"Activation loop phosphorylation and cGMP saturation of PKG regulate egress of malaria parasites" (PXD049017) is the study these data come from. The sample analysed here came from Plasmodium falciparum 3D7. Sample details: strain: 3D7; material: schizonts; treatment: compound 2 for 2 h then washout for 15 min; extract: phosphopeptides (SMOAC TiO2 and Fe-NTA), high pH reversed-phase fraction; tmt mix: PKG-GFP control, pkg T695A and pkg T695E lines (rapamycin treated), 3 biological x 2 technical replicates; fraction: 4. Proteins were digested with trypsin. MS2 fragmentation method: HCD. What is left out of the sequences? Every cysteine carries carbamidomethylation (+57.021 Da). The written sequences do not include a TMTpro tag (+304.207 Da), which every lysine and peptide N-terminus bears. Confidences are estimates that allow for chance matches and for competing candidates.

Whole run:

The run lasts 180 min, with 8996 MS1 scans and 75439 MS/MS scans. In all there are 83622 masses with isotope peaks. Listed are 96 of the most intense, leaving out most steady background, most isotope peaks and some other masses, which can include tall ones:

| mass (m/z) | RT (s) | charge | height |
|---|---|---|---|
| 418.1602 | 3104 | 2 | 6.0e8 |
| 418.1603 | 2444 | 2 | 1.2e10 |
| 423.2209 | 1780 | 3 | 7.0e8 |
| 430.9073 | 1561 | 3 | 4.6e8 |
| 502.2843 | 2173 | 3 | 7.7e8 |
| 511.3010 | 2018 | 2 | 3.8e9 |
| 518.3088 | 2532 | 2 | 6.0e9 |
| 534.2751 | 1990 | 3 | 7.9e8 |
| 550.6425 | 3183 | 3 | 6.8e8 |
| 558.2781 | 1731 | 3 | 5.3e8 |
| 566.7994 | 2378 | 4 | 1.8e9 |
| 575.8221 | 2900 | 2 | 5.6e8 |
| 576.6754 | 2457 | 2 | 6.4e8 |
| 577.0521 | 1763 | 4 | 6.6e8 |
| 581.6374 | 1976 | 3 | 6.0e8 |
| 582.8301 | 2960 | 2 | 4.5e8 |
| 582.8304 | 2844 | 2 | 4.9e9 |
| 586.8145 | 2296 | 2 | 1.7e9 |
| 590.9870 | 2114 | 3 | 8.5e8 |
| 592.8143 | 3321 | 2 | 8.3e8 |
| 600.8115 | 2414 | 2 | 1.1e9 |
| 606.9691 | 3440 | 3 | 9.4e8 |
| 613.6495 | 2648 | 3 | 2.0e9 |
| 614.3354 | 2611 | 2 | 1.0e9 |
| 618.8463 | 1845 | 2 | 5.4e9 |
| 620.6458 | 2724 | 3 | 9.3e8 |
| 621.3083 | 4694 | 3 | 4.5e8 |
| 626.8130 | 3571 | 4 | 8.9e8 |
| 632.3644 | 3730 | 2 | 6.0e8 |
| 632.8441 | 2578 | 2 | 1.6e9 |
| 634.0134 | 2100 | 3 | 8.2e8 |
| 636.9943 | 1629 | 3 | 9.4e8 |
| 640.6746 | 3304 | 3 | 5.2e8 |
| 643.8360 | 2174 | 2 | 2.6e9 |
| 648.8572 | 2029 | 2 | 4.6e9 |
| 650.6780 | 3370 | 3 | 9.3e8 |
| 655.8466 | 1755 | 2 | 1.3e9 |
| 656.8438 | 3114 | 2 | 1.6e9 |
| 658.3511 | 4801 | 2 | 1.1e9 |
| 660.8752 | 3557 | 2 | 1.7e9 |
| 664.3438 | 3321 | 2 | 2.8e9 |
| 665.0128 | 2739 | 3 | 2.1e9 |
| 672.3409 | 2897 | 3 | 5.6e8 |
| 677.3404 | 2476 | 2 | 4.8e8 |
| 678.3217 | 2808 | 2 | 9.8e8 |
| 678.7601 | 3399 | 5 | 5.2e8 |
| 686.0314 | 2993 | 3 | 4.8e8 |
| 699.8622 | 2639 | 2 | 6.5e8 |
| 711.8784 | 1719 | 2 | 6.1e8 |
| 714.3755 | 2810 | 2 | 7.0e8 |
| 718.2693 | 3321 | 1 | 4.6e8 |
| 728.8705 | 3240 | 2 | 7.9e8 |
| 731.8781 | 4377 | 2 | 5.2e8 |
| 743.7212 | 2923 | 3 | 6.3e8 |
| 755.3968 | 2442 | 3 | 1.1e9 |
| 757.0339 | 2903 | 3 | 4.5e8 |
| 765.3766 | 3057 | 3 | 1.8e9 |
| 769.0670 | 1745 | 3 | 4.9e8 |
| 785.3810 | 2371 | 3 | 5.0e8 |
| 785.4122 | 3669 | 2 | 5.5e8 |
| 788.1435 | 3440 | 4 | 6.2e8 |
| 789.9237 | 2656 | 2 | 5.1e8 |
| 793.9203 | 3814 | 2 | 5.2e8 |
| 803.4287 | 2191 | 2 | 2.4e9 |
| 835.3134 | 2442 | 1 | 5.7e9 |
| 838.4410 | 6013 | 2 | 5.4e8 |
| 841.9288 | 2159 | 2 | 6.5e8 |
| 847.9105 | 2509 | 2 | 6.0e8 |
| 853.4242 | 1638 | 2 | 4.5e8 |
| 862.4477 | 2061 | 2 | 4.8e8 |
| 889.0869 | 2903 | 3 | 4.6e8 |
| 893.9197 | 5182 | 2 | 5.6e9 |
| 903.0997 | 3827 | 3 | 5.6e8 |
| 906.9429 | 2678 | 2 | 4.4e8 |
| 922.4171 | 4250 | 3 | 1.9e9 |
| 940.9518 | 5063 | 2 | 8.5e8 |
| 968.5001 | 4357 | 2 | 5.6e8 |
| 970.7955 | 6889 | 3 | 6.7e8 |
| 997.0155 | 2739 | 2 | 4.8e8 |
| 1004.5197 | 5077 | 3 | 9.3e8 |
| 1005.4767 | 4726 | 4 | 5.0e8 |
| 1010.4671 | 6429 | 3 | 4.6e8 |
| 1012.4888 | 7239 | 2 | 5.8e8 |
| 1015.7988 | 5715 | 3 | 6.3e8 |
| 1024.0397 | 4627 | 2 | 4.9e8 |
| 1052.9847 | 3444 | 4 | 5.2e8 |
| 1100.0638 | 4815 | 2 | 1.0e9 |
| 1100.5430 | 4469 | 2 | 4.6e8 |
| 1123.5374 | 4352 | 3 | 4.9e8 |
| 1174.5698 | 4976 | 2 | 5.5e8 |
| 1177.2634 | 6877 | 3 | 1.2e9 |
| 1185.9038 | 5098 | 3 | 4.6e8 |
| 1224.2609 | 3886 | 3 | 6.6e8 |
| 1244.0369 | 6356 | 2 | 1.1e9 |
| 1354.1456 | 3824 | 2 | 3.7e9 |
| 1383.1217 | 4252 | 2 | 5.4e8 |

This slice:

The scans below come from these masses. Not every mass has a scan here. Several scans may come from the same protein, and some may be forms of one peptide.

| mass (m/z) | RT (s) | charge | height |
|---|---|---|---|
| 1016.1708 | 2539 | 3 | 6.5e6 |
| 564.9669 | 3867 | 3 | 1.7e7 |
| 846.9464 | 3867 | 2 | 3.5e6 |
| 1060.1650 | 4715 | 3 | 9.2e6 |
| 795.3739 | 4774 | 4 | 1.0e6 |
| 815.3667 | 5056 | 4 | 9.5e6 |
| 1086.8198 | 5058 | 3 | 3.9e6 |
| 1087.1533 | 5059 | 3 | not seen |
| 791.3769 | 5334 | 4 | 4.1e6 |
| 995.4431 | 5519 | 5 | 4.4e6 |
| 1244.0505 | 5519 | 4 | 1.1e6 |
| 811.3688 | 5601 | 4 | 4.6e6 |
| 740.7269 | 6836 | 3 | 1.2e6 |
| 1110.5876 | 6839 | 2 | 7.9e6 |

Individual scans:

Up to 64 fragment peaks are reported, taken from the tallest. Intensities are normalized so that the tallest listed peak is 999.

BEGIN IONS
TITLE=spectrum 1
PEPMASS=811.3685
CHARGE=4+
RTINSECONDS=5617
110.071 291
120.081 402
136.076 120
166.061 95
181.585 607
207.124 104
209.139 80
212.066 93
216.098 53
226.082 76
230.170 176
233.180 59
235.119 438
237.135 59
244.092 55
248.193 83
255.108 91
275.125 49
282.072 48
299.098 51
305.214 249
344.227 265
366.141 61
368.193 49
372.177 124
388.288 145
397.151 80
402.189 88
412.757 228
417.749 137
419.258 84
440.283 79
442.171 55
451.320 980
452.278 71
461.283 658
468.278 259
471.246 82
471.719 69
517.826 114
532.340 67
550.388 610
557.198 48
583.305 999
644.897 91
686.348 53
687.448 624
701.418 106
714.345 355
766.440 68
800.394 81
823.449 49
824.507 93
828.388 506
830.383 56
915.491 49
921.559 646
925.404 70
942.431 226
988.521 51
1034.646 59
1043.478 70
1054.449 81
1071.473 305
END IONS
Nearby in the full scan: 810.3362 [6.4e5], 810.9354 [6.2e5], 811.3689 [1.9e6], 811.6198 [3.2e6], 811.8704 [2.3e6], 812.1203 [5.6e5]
Interpretation: YDMNNEFS[Phospho]NDENS[Phospho]ALIPHHVK
Probability correct: 0.99
From: Cation transporting P-ATPase (PF3D7_0504000, Q8I461)
Interpreted peaks:
  451.320 y(1)
  550.388 y(2)
  687.448 y(3)
  344.227 y(3)^2+
  824.507 y(4)
  412.757 y(4)^2+
  921.559 y(5)
  461.283 y(5)^2+
  1034.646 y(6)
  517.826 y(6)^2+
  468.278 b(1)
  583.305 b(2)
  714.345 b(3)
  828.388 b(4)
  942.431 b(5)
  1071.473 b(6)
  701.418 y(10)-H3PO4^2+
  823.449 y(12)-H3PO4^2+
  925.404 b(5)-NH3
  1054.449 b(6)-NH3
  440.283 a(1)
  686.348 a(3)
  800.394 a(4)
  1043.478 a(6)
  207.124 internal PH-CO
  209.139 internal HV-CO
  216.098 internal NE-CO
  226.082 internal NE-H2O
  235.119 internal PH
  237.135 internal HV
  244.092 internal NE
  275.125 internal HH
  372.177 internal PHH
  471.246 internal PHHV
  110.071 imm. H
  120.081 imm. F
  136.076 imm. Y
  305.214 tag ion

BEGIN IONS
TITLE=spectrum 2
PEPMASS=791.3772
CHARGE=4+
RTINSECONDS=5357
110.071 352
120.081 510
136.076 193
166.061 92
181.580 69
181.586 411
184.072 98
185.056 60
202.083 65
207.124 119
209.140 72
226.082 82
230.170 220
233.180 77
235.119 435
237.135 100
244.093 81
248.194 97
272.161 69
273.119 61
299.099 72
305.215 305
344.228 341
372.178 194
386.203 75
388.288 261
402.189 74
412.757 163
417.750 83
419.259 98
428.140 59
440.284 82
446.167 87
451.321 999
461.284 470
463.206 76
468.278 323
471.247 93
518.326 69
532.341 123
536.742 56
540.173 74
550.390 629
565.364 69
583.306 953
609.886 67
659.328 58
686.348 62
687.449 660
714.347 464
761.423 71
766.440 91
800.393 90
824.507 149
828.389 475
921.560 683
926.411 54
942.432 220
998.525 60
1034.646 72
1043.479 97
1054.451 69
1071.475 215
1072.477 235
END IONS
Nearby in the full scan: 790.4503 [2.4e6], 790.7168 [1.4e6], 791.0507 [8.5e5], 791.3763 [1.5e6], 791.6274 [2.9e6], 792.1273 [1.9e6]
Against scan 1, the neutral mass is about 79.97 Da lighter. The peaks in common include scan 1's y(2), y(3), y(3)^2+, y(4), y(4)^2+, y(5), y(5)^2+ and y(6).
Interpretation: YDMNNEFS[Phospho]NDENSALIPHHVK
Probability correct: 0.60
Could also be: YDMNNEFSNDENS[Phospho]ALIPHHVK 0.35
The doubt is over which residue is modified.
From: Cation transporting P-ATPase (PF3D7_0504000, Q8I461)
Interpreted peaks (top candidate):
  451.321 y(1)
  550.390 y(2)
  687.449 y(3)
  344.228 y(3)^2+
  824.507 y(4)
  412.757 y(4)^2+
  921.560 y(5)
  461.284 y(5)^2+
  1034.646 y(6)
  609.886 y(8)^2+
  468.278 b(1)
  583.306 b(2)
  714.347 b(3)
  828.389 b(4)
  942.432 b(5)
  1071.475 b(6)
  1054.451 b(6)-NH3
  440.284 a(1)
  686.348 a(3)
  800.393 a(4)
  1043.479 a(6)
  184.072 internal NS-H2O
  202.083 internal NS
  207.124 internal PH-CO
  209.140 internal HV-CO
  226.082 internal NE-H2O
  235.119 internal PH
  237.135 internal HV
  244.093 internal NE
  272.161 internal SAL
  273.119 internal NSA
  372.178 internal PHH
  386.203 internal NSAL
  471.247 internal PHHV
  110.071 imm. H
  120.081 imm. F
  136.076 imm. Y
  305.215 tag ion
  1072.477 b(6) isotope

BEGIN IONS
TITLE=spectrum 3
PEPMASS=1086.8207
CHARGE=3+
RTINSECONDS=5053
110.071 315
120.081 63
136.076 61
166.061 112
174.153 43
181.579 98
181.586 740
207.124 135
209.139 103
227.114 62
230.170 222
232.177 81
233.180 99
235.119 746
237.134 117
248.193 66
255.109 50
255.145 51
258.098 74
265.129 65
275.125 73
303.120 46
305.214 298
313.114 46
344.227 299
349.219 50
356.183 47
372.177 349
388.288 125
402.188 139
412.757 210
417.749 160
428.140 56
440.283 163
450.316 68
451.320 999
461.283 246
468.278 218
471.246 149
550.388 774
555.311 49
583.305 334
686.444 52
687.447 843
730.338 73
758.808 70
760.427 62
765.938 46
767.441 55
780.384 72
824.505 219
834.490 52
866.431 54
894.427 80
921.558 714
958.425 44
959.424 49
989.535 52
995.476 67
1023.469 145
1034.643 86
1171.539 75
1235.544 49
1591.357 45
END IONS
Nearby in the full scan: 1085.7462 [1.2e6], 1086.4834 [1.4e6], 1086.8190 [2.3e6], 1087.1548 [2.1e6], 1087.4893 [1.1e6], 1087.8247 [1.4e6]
Compared with scan 1, the neutral mass is about 16.00 Da heavier. Shared peaks include that scan's y(2), y(3), y(3)^2+, y(4), y(4)^2+, y(5), y(5)^2+ and y(6). Moved by the same mass: that scan's b(3) to 730.338, b(5) to 958.425.
Interpretation: YDM[Oxidation]NNEFS[Phospho]NDENS[Phospho]ALIPHHVK
Probability correct: 0.99
From: Cation transporting P-ATPase (PF3D7_0504000, Q8I461)
Interpreted peaks:
  451.320 y(1)
  550.388 y(2)
  687.447 y(3)
  344.227 y(3)^2+
  824.505 y(4)
  412.757 y(4)^2+
  921.558 y(5)
  461.283 y(5)^2+
  1034.643 y(6)
  468.278 b(1)
  583.305 b(2)
  730.338 b(3)
  958.425 b(5)
  765.938 y(11)-H3PO4^2+
  780.384 b(4)-CH4SO
  894.427 b(5)-CH4SO
  1023.469 b(6)-CH4SO
  440.283 a(1)
  555.311 a(2)
  207.124 internal PH-CO
  209.139 internal HV-CO
  235.119 internal PH
  237.134 internal HV
  275.125 internal HH
  372.177 internal PHH
  471.246 internal PHHV
  110.071 imm. H
  120.081 imm. F
  136.076 imm. Y
  305.214 tag ion
  959.424 b(5) isotope

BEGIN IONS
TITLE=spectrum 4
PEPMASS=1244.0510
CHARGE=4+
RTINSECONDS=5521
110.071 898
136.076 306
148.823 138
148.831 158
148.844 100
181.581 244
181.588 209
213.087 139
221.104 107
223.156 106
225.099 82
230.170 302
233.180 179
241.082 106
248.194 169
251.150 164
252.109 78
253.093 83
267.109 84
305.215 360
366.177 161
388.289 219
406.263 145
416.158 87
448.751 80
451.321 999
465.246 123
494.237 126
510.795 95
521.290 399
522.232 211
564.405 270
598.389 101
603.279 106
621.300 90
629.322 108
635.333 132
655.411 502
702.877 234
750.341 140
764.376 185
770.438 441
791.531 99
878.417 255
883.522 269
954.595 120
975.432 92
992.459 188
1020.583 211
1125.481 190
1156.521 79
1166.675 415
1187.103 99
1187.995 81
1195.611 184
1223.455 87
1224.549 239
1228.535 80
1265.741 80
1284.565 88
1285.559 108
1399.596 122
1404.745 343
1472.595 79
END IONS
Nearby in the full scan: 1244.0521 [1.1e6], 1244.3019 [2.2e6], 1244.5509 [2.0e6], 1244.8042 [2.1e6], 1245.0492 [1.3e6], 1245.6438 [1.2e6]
Interpretation: TDNENNYEDDNVM[Oxidation]HNQSDYQYDHLLT[Phospho]PGTEHLDGFK
Probability correct: 0.55
Could also be: TDNENNYEDDNVM[Oxidation]HNQS[Phospho]DYQYDHLLTPGTEHLDGFK 0.25
The doubt is over which residue is modified.
From: Cation transporting P-ATPase (PF3D7_0504000, Q8I461)
Interpreted peaks (top candidate):
  451.321 y(1)
  598.389 y(2)
  655.411 y(3)
  770.438 y(4)
  883.522 y(5)
  1020.583 y(6)
  510.795 y(6)^2+
  1404.745 y(10)
  702.877 y(10)^2+
  406.263 b(1)
  521.290 b(2)
  635.333 b(3)
  764.376 b(4)
  878.417 b(5)
  992.459 b(6)
  1284.565 b(8)
  1399.596 b(9)
  975.432 b(6)-NH3
  223.156 internal HL-CO
  225.099 internal DH-CO
  251.150 internal HL
  252.109 internal HN
  253.093 internal DH
  267.109 internal EH
  366.177 internal DHL
  416.158 internal YDH
  522.232 internal PGTEH
  110.071 imm. H
  136.076 imm. Y
  305.215 tag ion
  1285.559 b(8) isotope

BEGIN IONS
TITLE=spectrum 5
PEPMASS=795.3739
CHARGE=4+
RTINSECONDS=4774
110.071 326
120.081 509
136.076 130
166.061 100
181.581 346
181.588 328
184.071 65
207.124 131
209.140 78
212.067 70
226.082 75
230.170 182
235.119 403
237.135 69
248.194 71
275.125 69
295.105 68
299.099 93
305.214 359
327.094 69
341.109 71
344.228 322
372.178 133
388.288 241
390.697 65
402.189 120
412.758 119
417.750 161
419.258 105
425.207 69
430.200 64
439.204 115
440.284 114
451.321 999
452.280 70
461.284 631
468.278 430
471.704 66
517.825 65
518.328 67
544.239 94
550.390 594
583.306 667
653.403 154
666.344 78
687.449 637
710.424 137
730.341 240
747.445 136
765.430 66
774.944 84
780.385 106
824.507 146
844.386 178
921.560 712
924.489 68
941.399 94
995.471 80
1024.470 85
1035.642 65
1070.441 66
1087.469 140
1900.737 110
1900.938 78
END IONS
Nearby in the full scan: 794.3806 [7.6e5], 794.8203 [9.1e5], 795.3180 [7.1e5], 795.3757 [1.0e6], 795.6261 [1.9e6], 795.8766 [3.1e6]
Against scan 3, the neutral mass is about 79.97 Da lighter. Shared peaks include that scan's y(1), y(2), y(3), y(3)^2+, y(4), y(4)^2+, y(5) and y(5)^2+.
Interpretation: YDM[Oxidation]NNEFS[Phospho]NDENSALIPHHVK
Probability correct: 0.99
From: Cation transporting P-ATPase (PF3D7_0504000, Q8I461)
Interpreted peaks:
  451.321 y(1)
  550.390 y(2)
  687.449 y(3)
  344.228 y(3)^2+
  824.507 y(4)
  412.758 y(4)^2+
  921.560 y(5)
  461.284 y(5)^2+
  517.825 y(6)^2+
  653.403 y(9)^2+
  710.424 y(10)^2+
  774.944 y(11)^2+
  468.278 b(1)
  583.306 b(2)
  730.341 b(3)
  844.386 b(4)
  1087.469 b(6)
  666.344 b(3)-CH4SO
  780.385 b(4)-CH4SO
  941.399 b(5)-NH3
  1070.441 b(6)-NH3
  440.284 a(1)
  207.124 internal PH-CO
  209.140 internal HV-CO
  235.119 internal PH
  237.135 internal HV
  275.125 internal HH
  372.178 internal PHH
  110.071 imm. H
  120.081 imm. F
  136.076 imm. Y
  305.214 tag ion
  518.328 y(6)^2+ isotope

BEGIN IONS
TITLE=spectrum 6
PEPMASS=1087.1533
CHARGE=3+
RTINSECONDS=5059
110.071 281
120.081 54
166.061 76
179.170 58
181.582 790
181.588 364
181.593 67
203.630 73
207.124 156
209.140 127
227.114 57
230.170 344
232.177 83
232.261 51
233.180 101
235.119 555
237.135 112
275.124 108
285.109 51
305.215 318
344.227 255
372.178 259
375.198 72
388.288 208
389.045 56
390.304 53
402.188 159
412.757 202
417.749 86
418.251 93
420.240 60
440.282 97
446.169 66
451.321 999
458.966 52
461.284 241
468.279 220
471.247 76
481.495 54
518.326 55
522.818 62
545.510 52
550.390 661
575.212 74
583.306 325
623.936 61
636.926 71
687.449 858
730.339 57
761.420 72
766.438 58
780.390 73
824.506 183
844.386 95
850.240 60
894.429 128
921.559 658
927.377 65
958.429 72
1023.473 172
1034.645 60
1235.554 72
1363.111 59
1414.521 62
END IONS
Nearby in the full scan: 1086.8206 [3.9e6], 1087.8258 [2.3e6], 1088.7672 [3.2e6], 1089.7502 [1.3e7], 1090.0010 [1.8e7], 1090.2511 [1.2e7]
Interpretation: YDM[Oxidation]NNEFS[Phospho]NDENS[Phospho]ALIPHHVK isolated at M+1
Probability correct: 0.85
Could also be: YDM[Oxidation]NNEFS[Phospho]NDEN[Deamidated]S[Phospho]ALIPHHVK 0.10
The extra dalton could be deamidation or an isotope peak.
From: Cation transporting P-ATPase (PF3D7_0504000, Q8I461)
Interpreted peaks (top candidate):
  451.321 y(1)
  550.390 y(2)
  687.449 y(3)
  344.227 y(3)^2+
  824.506 y(4)
  412.757 y(4)^2+
  921.559 y(5)
  461.284 y(5)^2+
  1034.645 y(6)
  468.279 b(1)
  583.306 b(2)
  730.339 b(3)
  844.386 b(4)
  958.429 b(5)
  780.390 b(4)-CH4SO
  894.429 b(5)-CH4SO
  1023.473 b(6)-CH4SO
  440.282 a(1)
  207.124 internal PH-CO
  209.140 internal HV-CO
  235.119 internal PH
  237.135 internal HV
  275.124 internal HH
  372.178 internal PHH
  471.247 internal PHHV
  110.071 imm. H
  120.081 imm. F
  305.215 tag ion

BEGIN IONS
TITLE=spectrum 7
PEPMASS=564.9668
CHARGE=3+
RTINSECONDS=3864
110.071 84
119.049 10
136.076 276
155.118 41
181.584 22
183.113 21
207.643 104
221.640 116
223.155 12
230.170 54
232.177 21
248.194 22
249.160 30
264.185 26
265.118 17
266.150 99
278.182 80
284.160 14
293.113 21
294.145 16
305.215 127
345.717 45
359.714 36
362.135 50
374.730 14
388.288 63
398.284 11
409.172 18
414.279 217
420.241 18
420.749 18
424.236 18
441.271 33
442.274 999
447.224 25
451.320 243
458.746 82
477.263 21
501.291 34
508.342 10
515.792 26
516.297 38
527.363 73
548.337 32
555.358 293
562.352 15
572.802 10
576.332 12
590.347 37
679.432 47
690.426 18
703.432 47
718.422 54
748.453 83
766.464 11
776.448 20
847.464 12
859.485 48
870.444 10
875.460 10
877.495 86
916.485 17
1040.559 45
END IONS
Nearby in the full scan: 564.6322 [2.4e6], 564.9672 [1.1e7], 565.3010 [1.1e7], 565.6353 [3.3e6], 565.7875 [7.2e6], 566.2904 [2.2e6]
Interpretation: HIYES[Phospho]LDK
Probability correct: 0.99
From: Cation transporting P-ATPase (PF3D7_0504000, Q8I461)
Interpreted peaks:
  451.320 y(1)
  679.432 y(3)
  442.274 b(1)
  221.640 b(1)^2+
  555.358 b(2)
  278.182 b(2)^2+
  718.422 b(3)
  359.714 b(3)^2+
  847.464 b(4)
  424.236 b(4)^2+
  548.337 y(2)-H2O
  748.453 y(4)-H3PO4
  374.730 y(4)-H3PO4^2+
  877.495 y(5)-H3PO4
  1040.559 y(6)-H3PO4
  916.485 b(5)-H3PO4
  458.746 b(5)-H3PO4^2+
  572.802 b(7)-H3PO4^2+
  414.279 a(1)
  527.363 a(2)
  690.426 a(3)
  265.118 internal YE-CO
  293.113 internal YE
  110.071 imm. H
  136.076 imm. Y
  305.215 tag ion

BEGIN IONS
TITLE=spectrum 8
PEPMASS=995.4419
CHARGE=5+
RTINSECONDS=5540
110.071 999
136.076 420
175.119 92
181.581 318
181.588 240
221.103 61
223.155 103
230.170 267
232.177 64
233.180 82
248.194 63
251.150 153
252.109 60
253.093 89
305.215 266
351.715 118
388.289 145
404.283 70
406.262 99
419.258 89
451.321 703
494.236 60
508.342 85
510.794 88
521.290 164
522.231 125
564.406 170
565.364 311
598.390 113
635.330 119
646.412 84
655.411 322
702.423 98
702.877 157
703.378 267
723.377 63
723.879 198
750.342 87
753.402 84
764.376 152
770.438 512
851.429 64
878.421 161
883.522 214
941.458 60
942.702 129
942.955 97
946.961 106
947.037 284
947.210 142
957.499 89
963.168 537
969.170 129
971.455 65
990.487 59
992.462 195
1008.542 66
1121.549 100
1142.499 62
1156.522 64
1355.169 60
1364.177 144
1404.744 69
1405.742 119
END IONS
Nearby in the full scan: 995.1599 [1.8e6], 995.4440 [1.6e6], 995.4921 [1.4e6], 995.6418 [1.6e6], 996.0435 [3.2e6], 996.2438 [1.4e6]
Interpretation: TDNENNYEDDNVM[Oxidation]HNQS[Phospho]DYQYDHLLTPGTEHLDGFK
Probability correct: 0.45
Could also be: TDNENNYEDDNVM[Oxidation]HNQSDYQYDHLLT[Phospho]PGTEHLDGFK 0.15; TDNENNY[Phospho]EDDNVM[Oxidation]HNQSDYQYDHLLTPGTEHLDGFK 0.15; TDNENNYEDDNVM[Oxidation]HNQSDY[Phospho]QYDHLLTPGTEHLDGFK 0.05
The doubt is over which residue is modified.
From: Cation transporting P-ATPase (PF3D7_0504000, Q8I461)
Interpreted peaks (top candidate):
  451.321 y(1)
  598.390 y(2)
  655.411 y(3)
  770.438 y(4)
  883.522 y(5)
  510.794 y(6)^2+
  1404.744 y(10)
  702.877 y(10)^2+
  753.402 y(11)^2+
  406.262 b(1)
  521.290 b(2)
  635.330 b(3)
  764.376 b(4)
  878.421 b(5)
  992.462 b(6)
  223.155 internal HL-CO
  251.150 internal HL
  252.109 internal HN
  253.093 internal DH
  522.231 internal PGTEH
  110.071 imm. H
  136.076 imm. Y
  305.215 tag ion
  703.378 y(10)^2+ isotope

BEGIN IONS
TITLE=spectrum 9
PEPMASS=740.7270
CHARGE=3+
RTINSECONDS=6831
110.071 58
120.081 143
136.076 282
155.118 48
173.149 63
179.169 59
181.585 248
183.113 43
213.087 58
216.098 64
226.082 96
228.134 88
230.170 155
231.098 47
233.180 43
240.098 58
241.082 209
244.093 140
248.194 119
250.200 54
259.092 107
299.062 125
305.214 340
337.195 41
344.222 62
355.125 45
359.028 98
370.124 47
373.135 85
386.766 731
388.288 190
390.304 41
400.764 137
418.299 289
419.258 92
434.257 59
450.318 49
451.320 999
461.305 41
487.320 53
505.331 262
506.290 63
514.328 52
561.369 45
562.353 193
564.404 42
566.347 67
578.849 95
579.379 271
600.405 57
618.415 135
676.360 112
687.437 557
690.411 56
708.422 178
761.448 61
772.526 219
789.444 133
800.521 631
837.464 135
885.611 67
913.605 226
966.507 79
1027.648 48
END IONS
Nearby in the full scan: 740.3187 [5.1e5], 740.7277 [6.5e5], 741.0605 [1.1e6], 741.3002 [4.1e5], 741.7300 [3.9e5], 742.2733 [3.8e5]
Interpretation: LSIS[Phospho]IINEEEEQK
Probability correct: 0.99
From: Cation transporting P-ATPase (PF3D7_0504000, Q8I461)
Interpreted peaks:
  451.320 y(1)
  579.379 y(2)
  708.422 y(3)
  837.464 y(4)
  966.507 y(5)
  418.299 b(1)
  505.331 b(2)
  618.415 b(3)
  561.369 y(2)-H2O
  562.353 y(2)-NH3
  690.411 y(3)-H2O
  487.320 b(2)-H2O
  600.405 b(3)-H2O
  687.437 b(4)-H3PO4
  800.521 b(5)-H3PO4
  913.605 b(6)-H3PO4
  1027.648 b(7)-H3PO4
  390.304 a(1)
  216.098 internal NE-CO
  226.082 internal NE-H2O
  228.134 internal IN
  231.098 internal EE-CO
  241.082 internal EE-H2O
  244.093 internal NE
  259.092 internal EE
  355.125 internal NEE-H2O
  373.135 internal NEE
  305.214 tag ion

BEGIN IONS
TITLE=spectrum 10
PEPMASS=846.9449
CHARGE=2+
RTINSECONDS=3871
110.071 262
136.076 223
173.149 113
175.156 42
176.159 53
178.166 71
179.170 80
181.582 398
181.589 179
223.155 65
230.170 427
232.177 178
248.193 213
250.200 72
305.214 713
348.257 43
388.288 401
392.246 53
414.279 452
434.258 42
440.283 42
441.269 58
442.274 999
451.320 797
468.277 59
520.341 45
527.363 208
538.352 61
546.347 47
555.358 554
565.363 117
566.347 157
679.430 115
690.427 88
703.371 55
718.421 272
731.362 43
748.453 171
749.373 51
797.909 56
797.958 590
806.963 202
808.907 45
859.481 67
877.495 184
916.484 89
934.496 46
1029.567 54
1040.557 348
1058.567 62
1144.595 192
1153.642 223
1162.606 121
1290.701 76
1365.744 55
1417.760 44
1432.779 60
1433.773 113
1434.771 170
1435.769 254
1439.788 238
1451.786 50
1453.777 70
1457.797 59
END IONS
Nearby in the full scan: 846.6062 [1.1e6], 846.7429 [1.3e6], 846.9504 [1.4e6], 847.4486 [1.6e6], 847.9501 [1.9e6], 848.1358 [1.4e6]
Same neutral mass as scan 7, in a different charge state and at about the same time. Recurring here: scan 7's b(1), b(2), b(3), y(1) and y(3).
Interpretation: HIYES[Phospho]LDK
Probability correct: 0.98
From: Cation transporting P-ATPase (PF3D7_0504000, Q8I461)
Interpreted peaks:
  451.320 y(1)
  566.347 y(2)
  679.430 y(3)
  442.274 b(1)
  555.358 b(2)
  718.421 b(3)
  748.453 y(4)-H3PO4
  877.495 y(5)-H3PO4
  1040.557 y(6)-H3PO4
  1153.642 y(7)-H3PO4
  916.484 b(5)-H3PO4
  1029.567 b(6)-H3PO4
  1144.595 b(7)-H3PO4
  414.279 a(1)
  527.363 a(2)
  690.427 a(3)
  797.958 precursor-H3PO4^2+
  110.071 imm. H
  136.076 imm. Y
  305.214 tag ion

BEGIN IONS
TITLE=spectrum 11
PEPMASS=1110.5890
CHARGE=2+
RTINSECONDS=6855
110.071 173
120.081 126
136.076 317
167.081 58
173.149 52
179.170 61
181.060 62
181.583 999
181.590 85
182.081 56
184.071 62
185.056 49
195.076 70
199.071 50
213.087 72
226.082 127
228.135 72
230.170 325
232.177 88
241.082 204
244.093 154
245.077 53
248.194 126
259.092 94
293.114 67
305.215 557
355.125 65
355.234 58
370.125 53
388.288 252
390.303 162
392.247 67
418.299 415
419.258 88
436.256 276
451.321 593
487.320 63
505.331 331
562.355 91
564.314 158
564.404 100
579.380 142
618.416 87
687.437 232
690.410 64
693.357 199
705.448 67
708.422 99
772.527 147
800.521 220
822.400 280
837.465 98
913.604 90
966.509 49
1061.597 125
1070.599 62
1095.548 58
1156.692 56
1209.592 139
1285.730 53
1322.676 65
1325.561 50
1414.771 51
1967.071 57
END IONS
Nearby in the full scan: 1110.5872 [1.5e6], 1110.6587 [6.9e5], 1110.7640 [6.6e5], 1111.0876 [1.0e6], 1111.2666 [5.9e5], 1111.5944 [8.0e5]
The same neutral mass as scan 9, at another charge and at about the same time. The peaks in common include scan 9's b(1), b(2), b(3), y(1), y(2), y(3), y(4) and y(5).
Interpretation: LSIS[Phospho]IINEEEEQK
Probability correct: 0.99
From: Cation transporting P-ATPase (PF3D7_0504000, Q8I461)
Interpreted peaks:
  451.321 y(1)
  579.380 y(2)
  708.422 y(3)
  837.465 y(4)
  966.509 y(5)
  1095.548 y(6)
  1209.592 y(7)
  1322.676 y(8)
  418.299 b(1)
  505.331 b(2)
  618.416 b(3)
  562.355 y(2)-NH3
  690.410 y(3)-H2O
  487.320 b(2)-H2O
  687.437 b(4)-H3PO4
  800.521 b(5)-H3PO4
  913.604 b(6)-H3PO4
  1156.692 b(8)-H3PO4
  1285.730 b(9)-H3PO4
  1414.771 b(10)-H3PO4
  390.303 a(1)
  1061.597 precursor-H3PO4^2+
  305.215 tag ion

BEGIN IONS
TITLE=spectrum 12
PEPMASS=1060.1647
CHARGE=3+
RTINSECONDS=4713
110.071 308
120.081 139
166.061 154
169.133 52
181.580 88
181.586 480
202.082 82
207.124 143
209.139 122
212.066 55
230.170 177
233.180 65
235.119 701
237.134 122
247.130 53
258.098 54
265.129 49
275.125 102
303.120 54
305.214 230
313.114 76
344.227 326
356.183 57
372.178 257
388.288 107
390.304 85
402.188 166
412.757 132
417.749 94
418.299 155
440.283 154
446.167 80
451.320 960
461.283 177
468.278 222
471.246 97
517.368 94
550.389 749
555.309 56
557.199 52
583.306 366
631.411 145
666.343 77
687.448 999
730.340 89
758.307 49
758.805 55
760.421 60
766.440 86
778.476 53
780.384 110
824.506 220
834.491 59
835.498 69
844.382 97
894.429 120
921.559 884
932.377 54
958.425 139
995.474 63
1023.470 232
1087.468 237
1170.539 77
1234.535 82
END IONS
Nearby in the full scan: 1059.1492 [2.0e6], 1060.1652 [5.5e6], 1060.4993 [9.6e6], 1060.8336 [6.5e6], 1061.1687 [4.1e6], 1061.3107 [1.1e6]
Same neutral mass as scan 5, at another charge. The peaks in common include scan 5's y(1), y(2), y(3), y(3)^2+, y(4), y(4)^2+, y(5) and y(5)^2+.
Interpretation: YDM[Oxidation]NNEFS[Phospho]NDENSALIPHHVK
Probability correct: 0.55
Could also be: YDM[Oxidation]NNEFSNDENS[Phospho]ALIPHHVK 0.45
The doubt is over which residue is modified.
From: Cation transporting P-ATPase (PF3D7_0504000, Q8I461)
Interpreted peaks (top candidate):
  451.320 y(1)
  550.389 y(2)
  687.448 y(3)
  344.227 y(3)^2+
  824.506 y(4)
  412.757 y(4)^2+
  921.559 y(5)
  461.283 y(5)^2+
  468.278 b(1)
  583.306 b(2)
  730.340 b(3)
  844.382 b(4)
  958.425 b(5)
  1087.468 b(6)
  1234.535 b(7)
  666.343 b(3)-CH4SO
  780.384 b(4)-CH4SO
  894.429 b(5)-CH4SO
  1023.470 b(6)-CH4SO
  1170.539 b(7)-CH4SO
  440.283 a(1)
  555.309 a(2)
  202.082 internal NS
  207.124 internal PH-CO
  209.139 internal HV-CO
  235.119 internal PH
  237.134 internal HV
  247.130 internal HH-CO
  275.125 internal HH
  372.178 internal PHH
  471.246 internal PHHV
  110.071 imm. H
  120.081 imm. F
  305.214 tag ion

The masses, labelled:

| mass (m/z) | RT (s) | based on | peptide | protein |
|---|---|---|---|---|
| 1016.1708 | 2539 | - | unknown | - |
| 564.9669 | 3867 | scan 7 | HIYES[Phospho]LDK | Cation transporting P-ATPase (Q8I461) |
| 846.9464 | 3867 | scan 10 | HIYES[Phospho]LDK | Cation transporting P-ATPase (Q8I461) |
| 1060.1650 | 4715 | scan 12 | YDM[Oxidation]NNEFS[Phospho]NDENSALIPHHVK (site uncertain) | Cation transporting P-ATPase (Q8I461) |
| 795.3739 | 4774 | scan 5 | YDM[Oxidation]NNEFS[Phospho]NDENSALIPHHVK | Cation transporting P-ATPase (Q8I461) |
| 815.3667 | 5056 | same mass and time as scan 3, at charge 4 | YDM[Oxidation]NNEFS[Phospho]NDENS[Phospho]ALIPHHVK | Cation transporting P-ATPase (Q8I461) |
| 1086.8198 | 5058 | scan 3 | YDM[Oxidation]NNEFS[Phospho]NDENS[Phospho]ALIPHHVK | Cation transporting P-ATPase (Q8I461) |
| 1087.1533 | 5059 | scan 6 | YDM[Oxidation]NNEFS[Phospho]NDENS[Phospho]ALIPHHVK isolated at M+1 | Cation transporting P-ATPase (Q8I461) |
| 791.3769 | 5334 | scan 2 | YDMNNEFS[Phospho]NDENSALIPHHVK (site uncertain) | Cation transporting P-ATPase (Q8I461) |
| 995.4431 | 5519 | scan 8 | TDNENNYEDDNVM[Oxidation]HNQS[Phospho]DYQYDHLLTPGTEHLDGFK (site uncertain) | Cation transporting P-ATPase (Q8I461) |
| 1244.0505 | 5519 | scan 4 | TDNENNYEDDNVM[Oxidation]HNQSDYQYDHLLT[Phospho]PGTEHLDGFK (site uncertain) | Cation transporting P-ATPase (Q8I461) |
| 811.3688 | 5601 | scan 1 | YDMNNEFS[Phospho]NDENS[Phospho]ALIPHHVK | Cation transporting P-ATPase (Q8I461) |
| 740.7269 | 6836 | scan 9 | LSIS[Phospho]IINEEEEQK | Cation transporting P-ATPase (Q8I461) |
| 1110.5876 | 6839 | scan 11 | LSIS[Phospho]IINEEEEQK | Cation transporting P-ATPase (Q8I461) |

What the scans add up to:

- Scans 1, 2, 3, 4, 5, 6, 7, 8, 9, 10, 11 and 12: 4 peptides of Cation transporting P-ATPase (PF3D7_0504000, Q8I461). These scans cover residues 1801-1836, 1846-1853, 1886-1906 and 1949-1961 of its 2393 residues.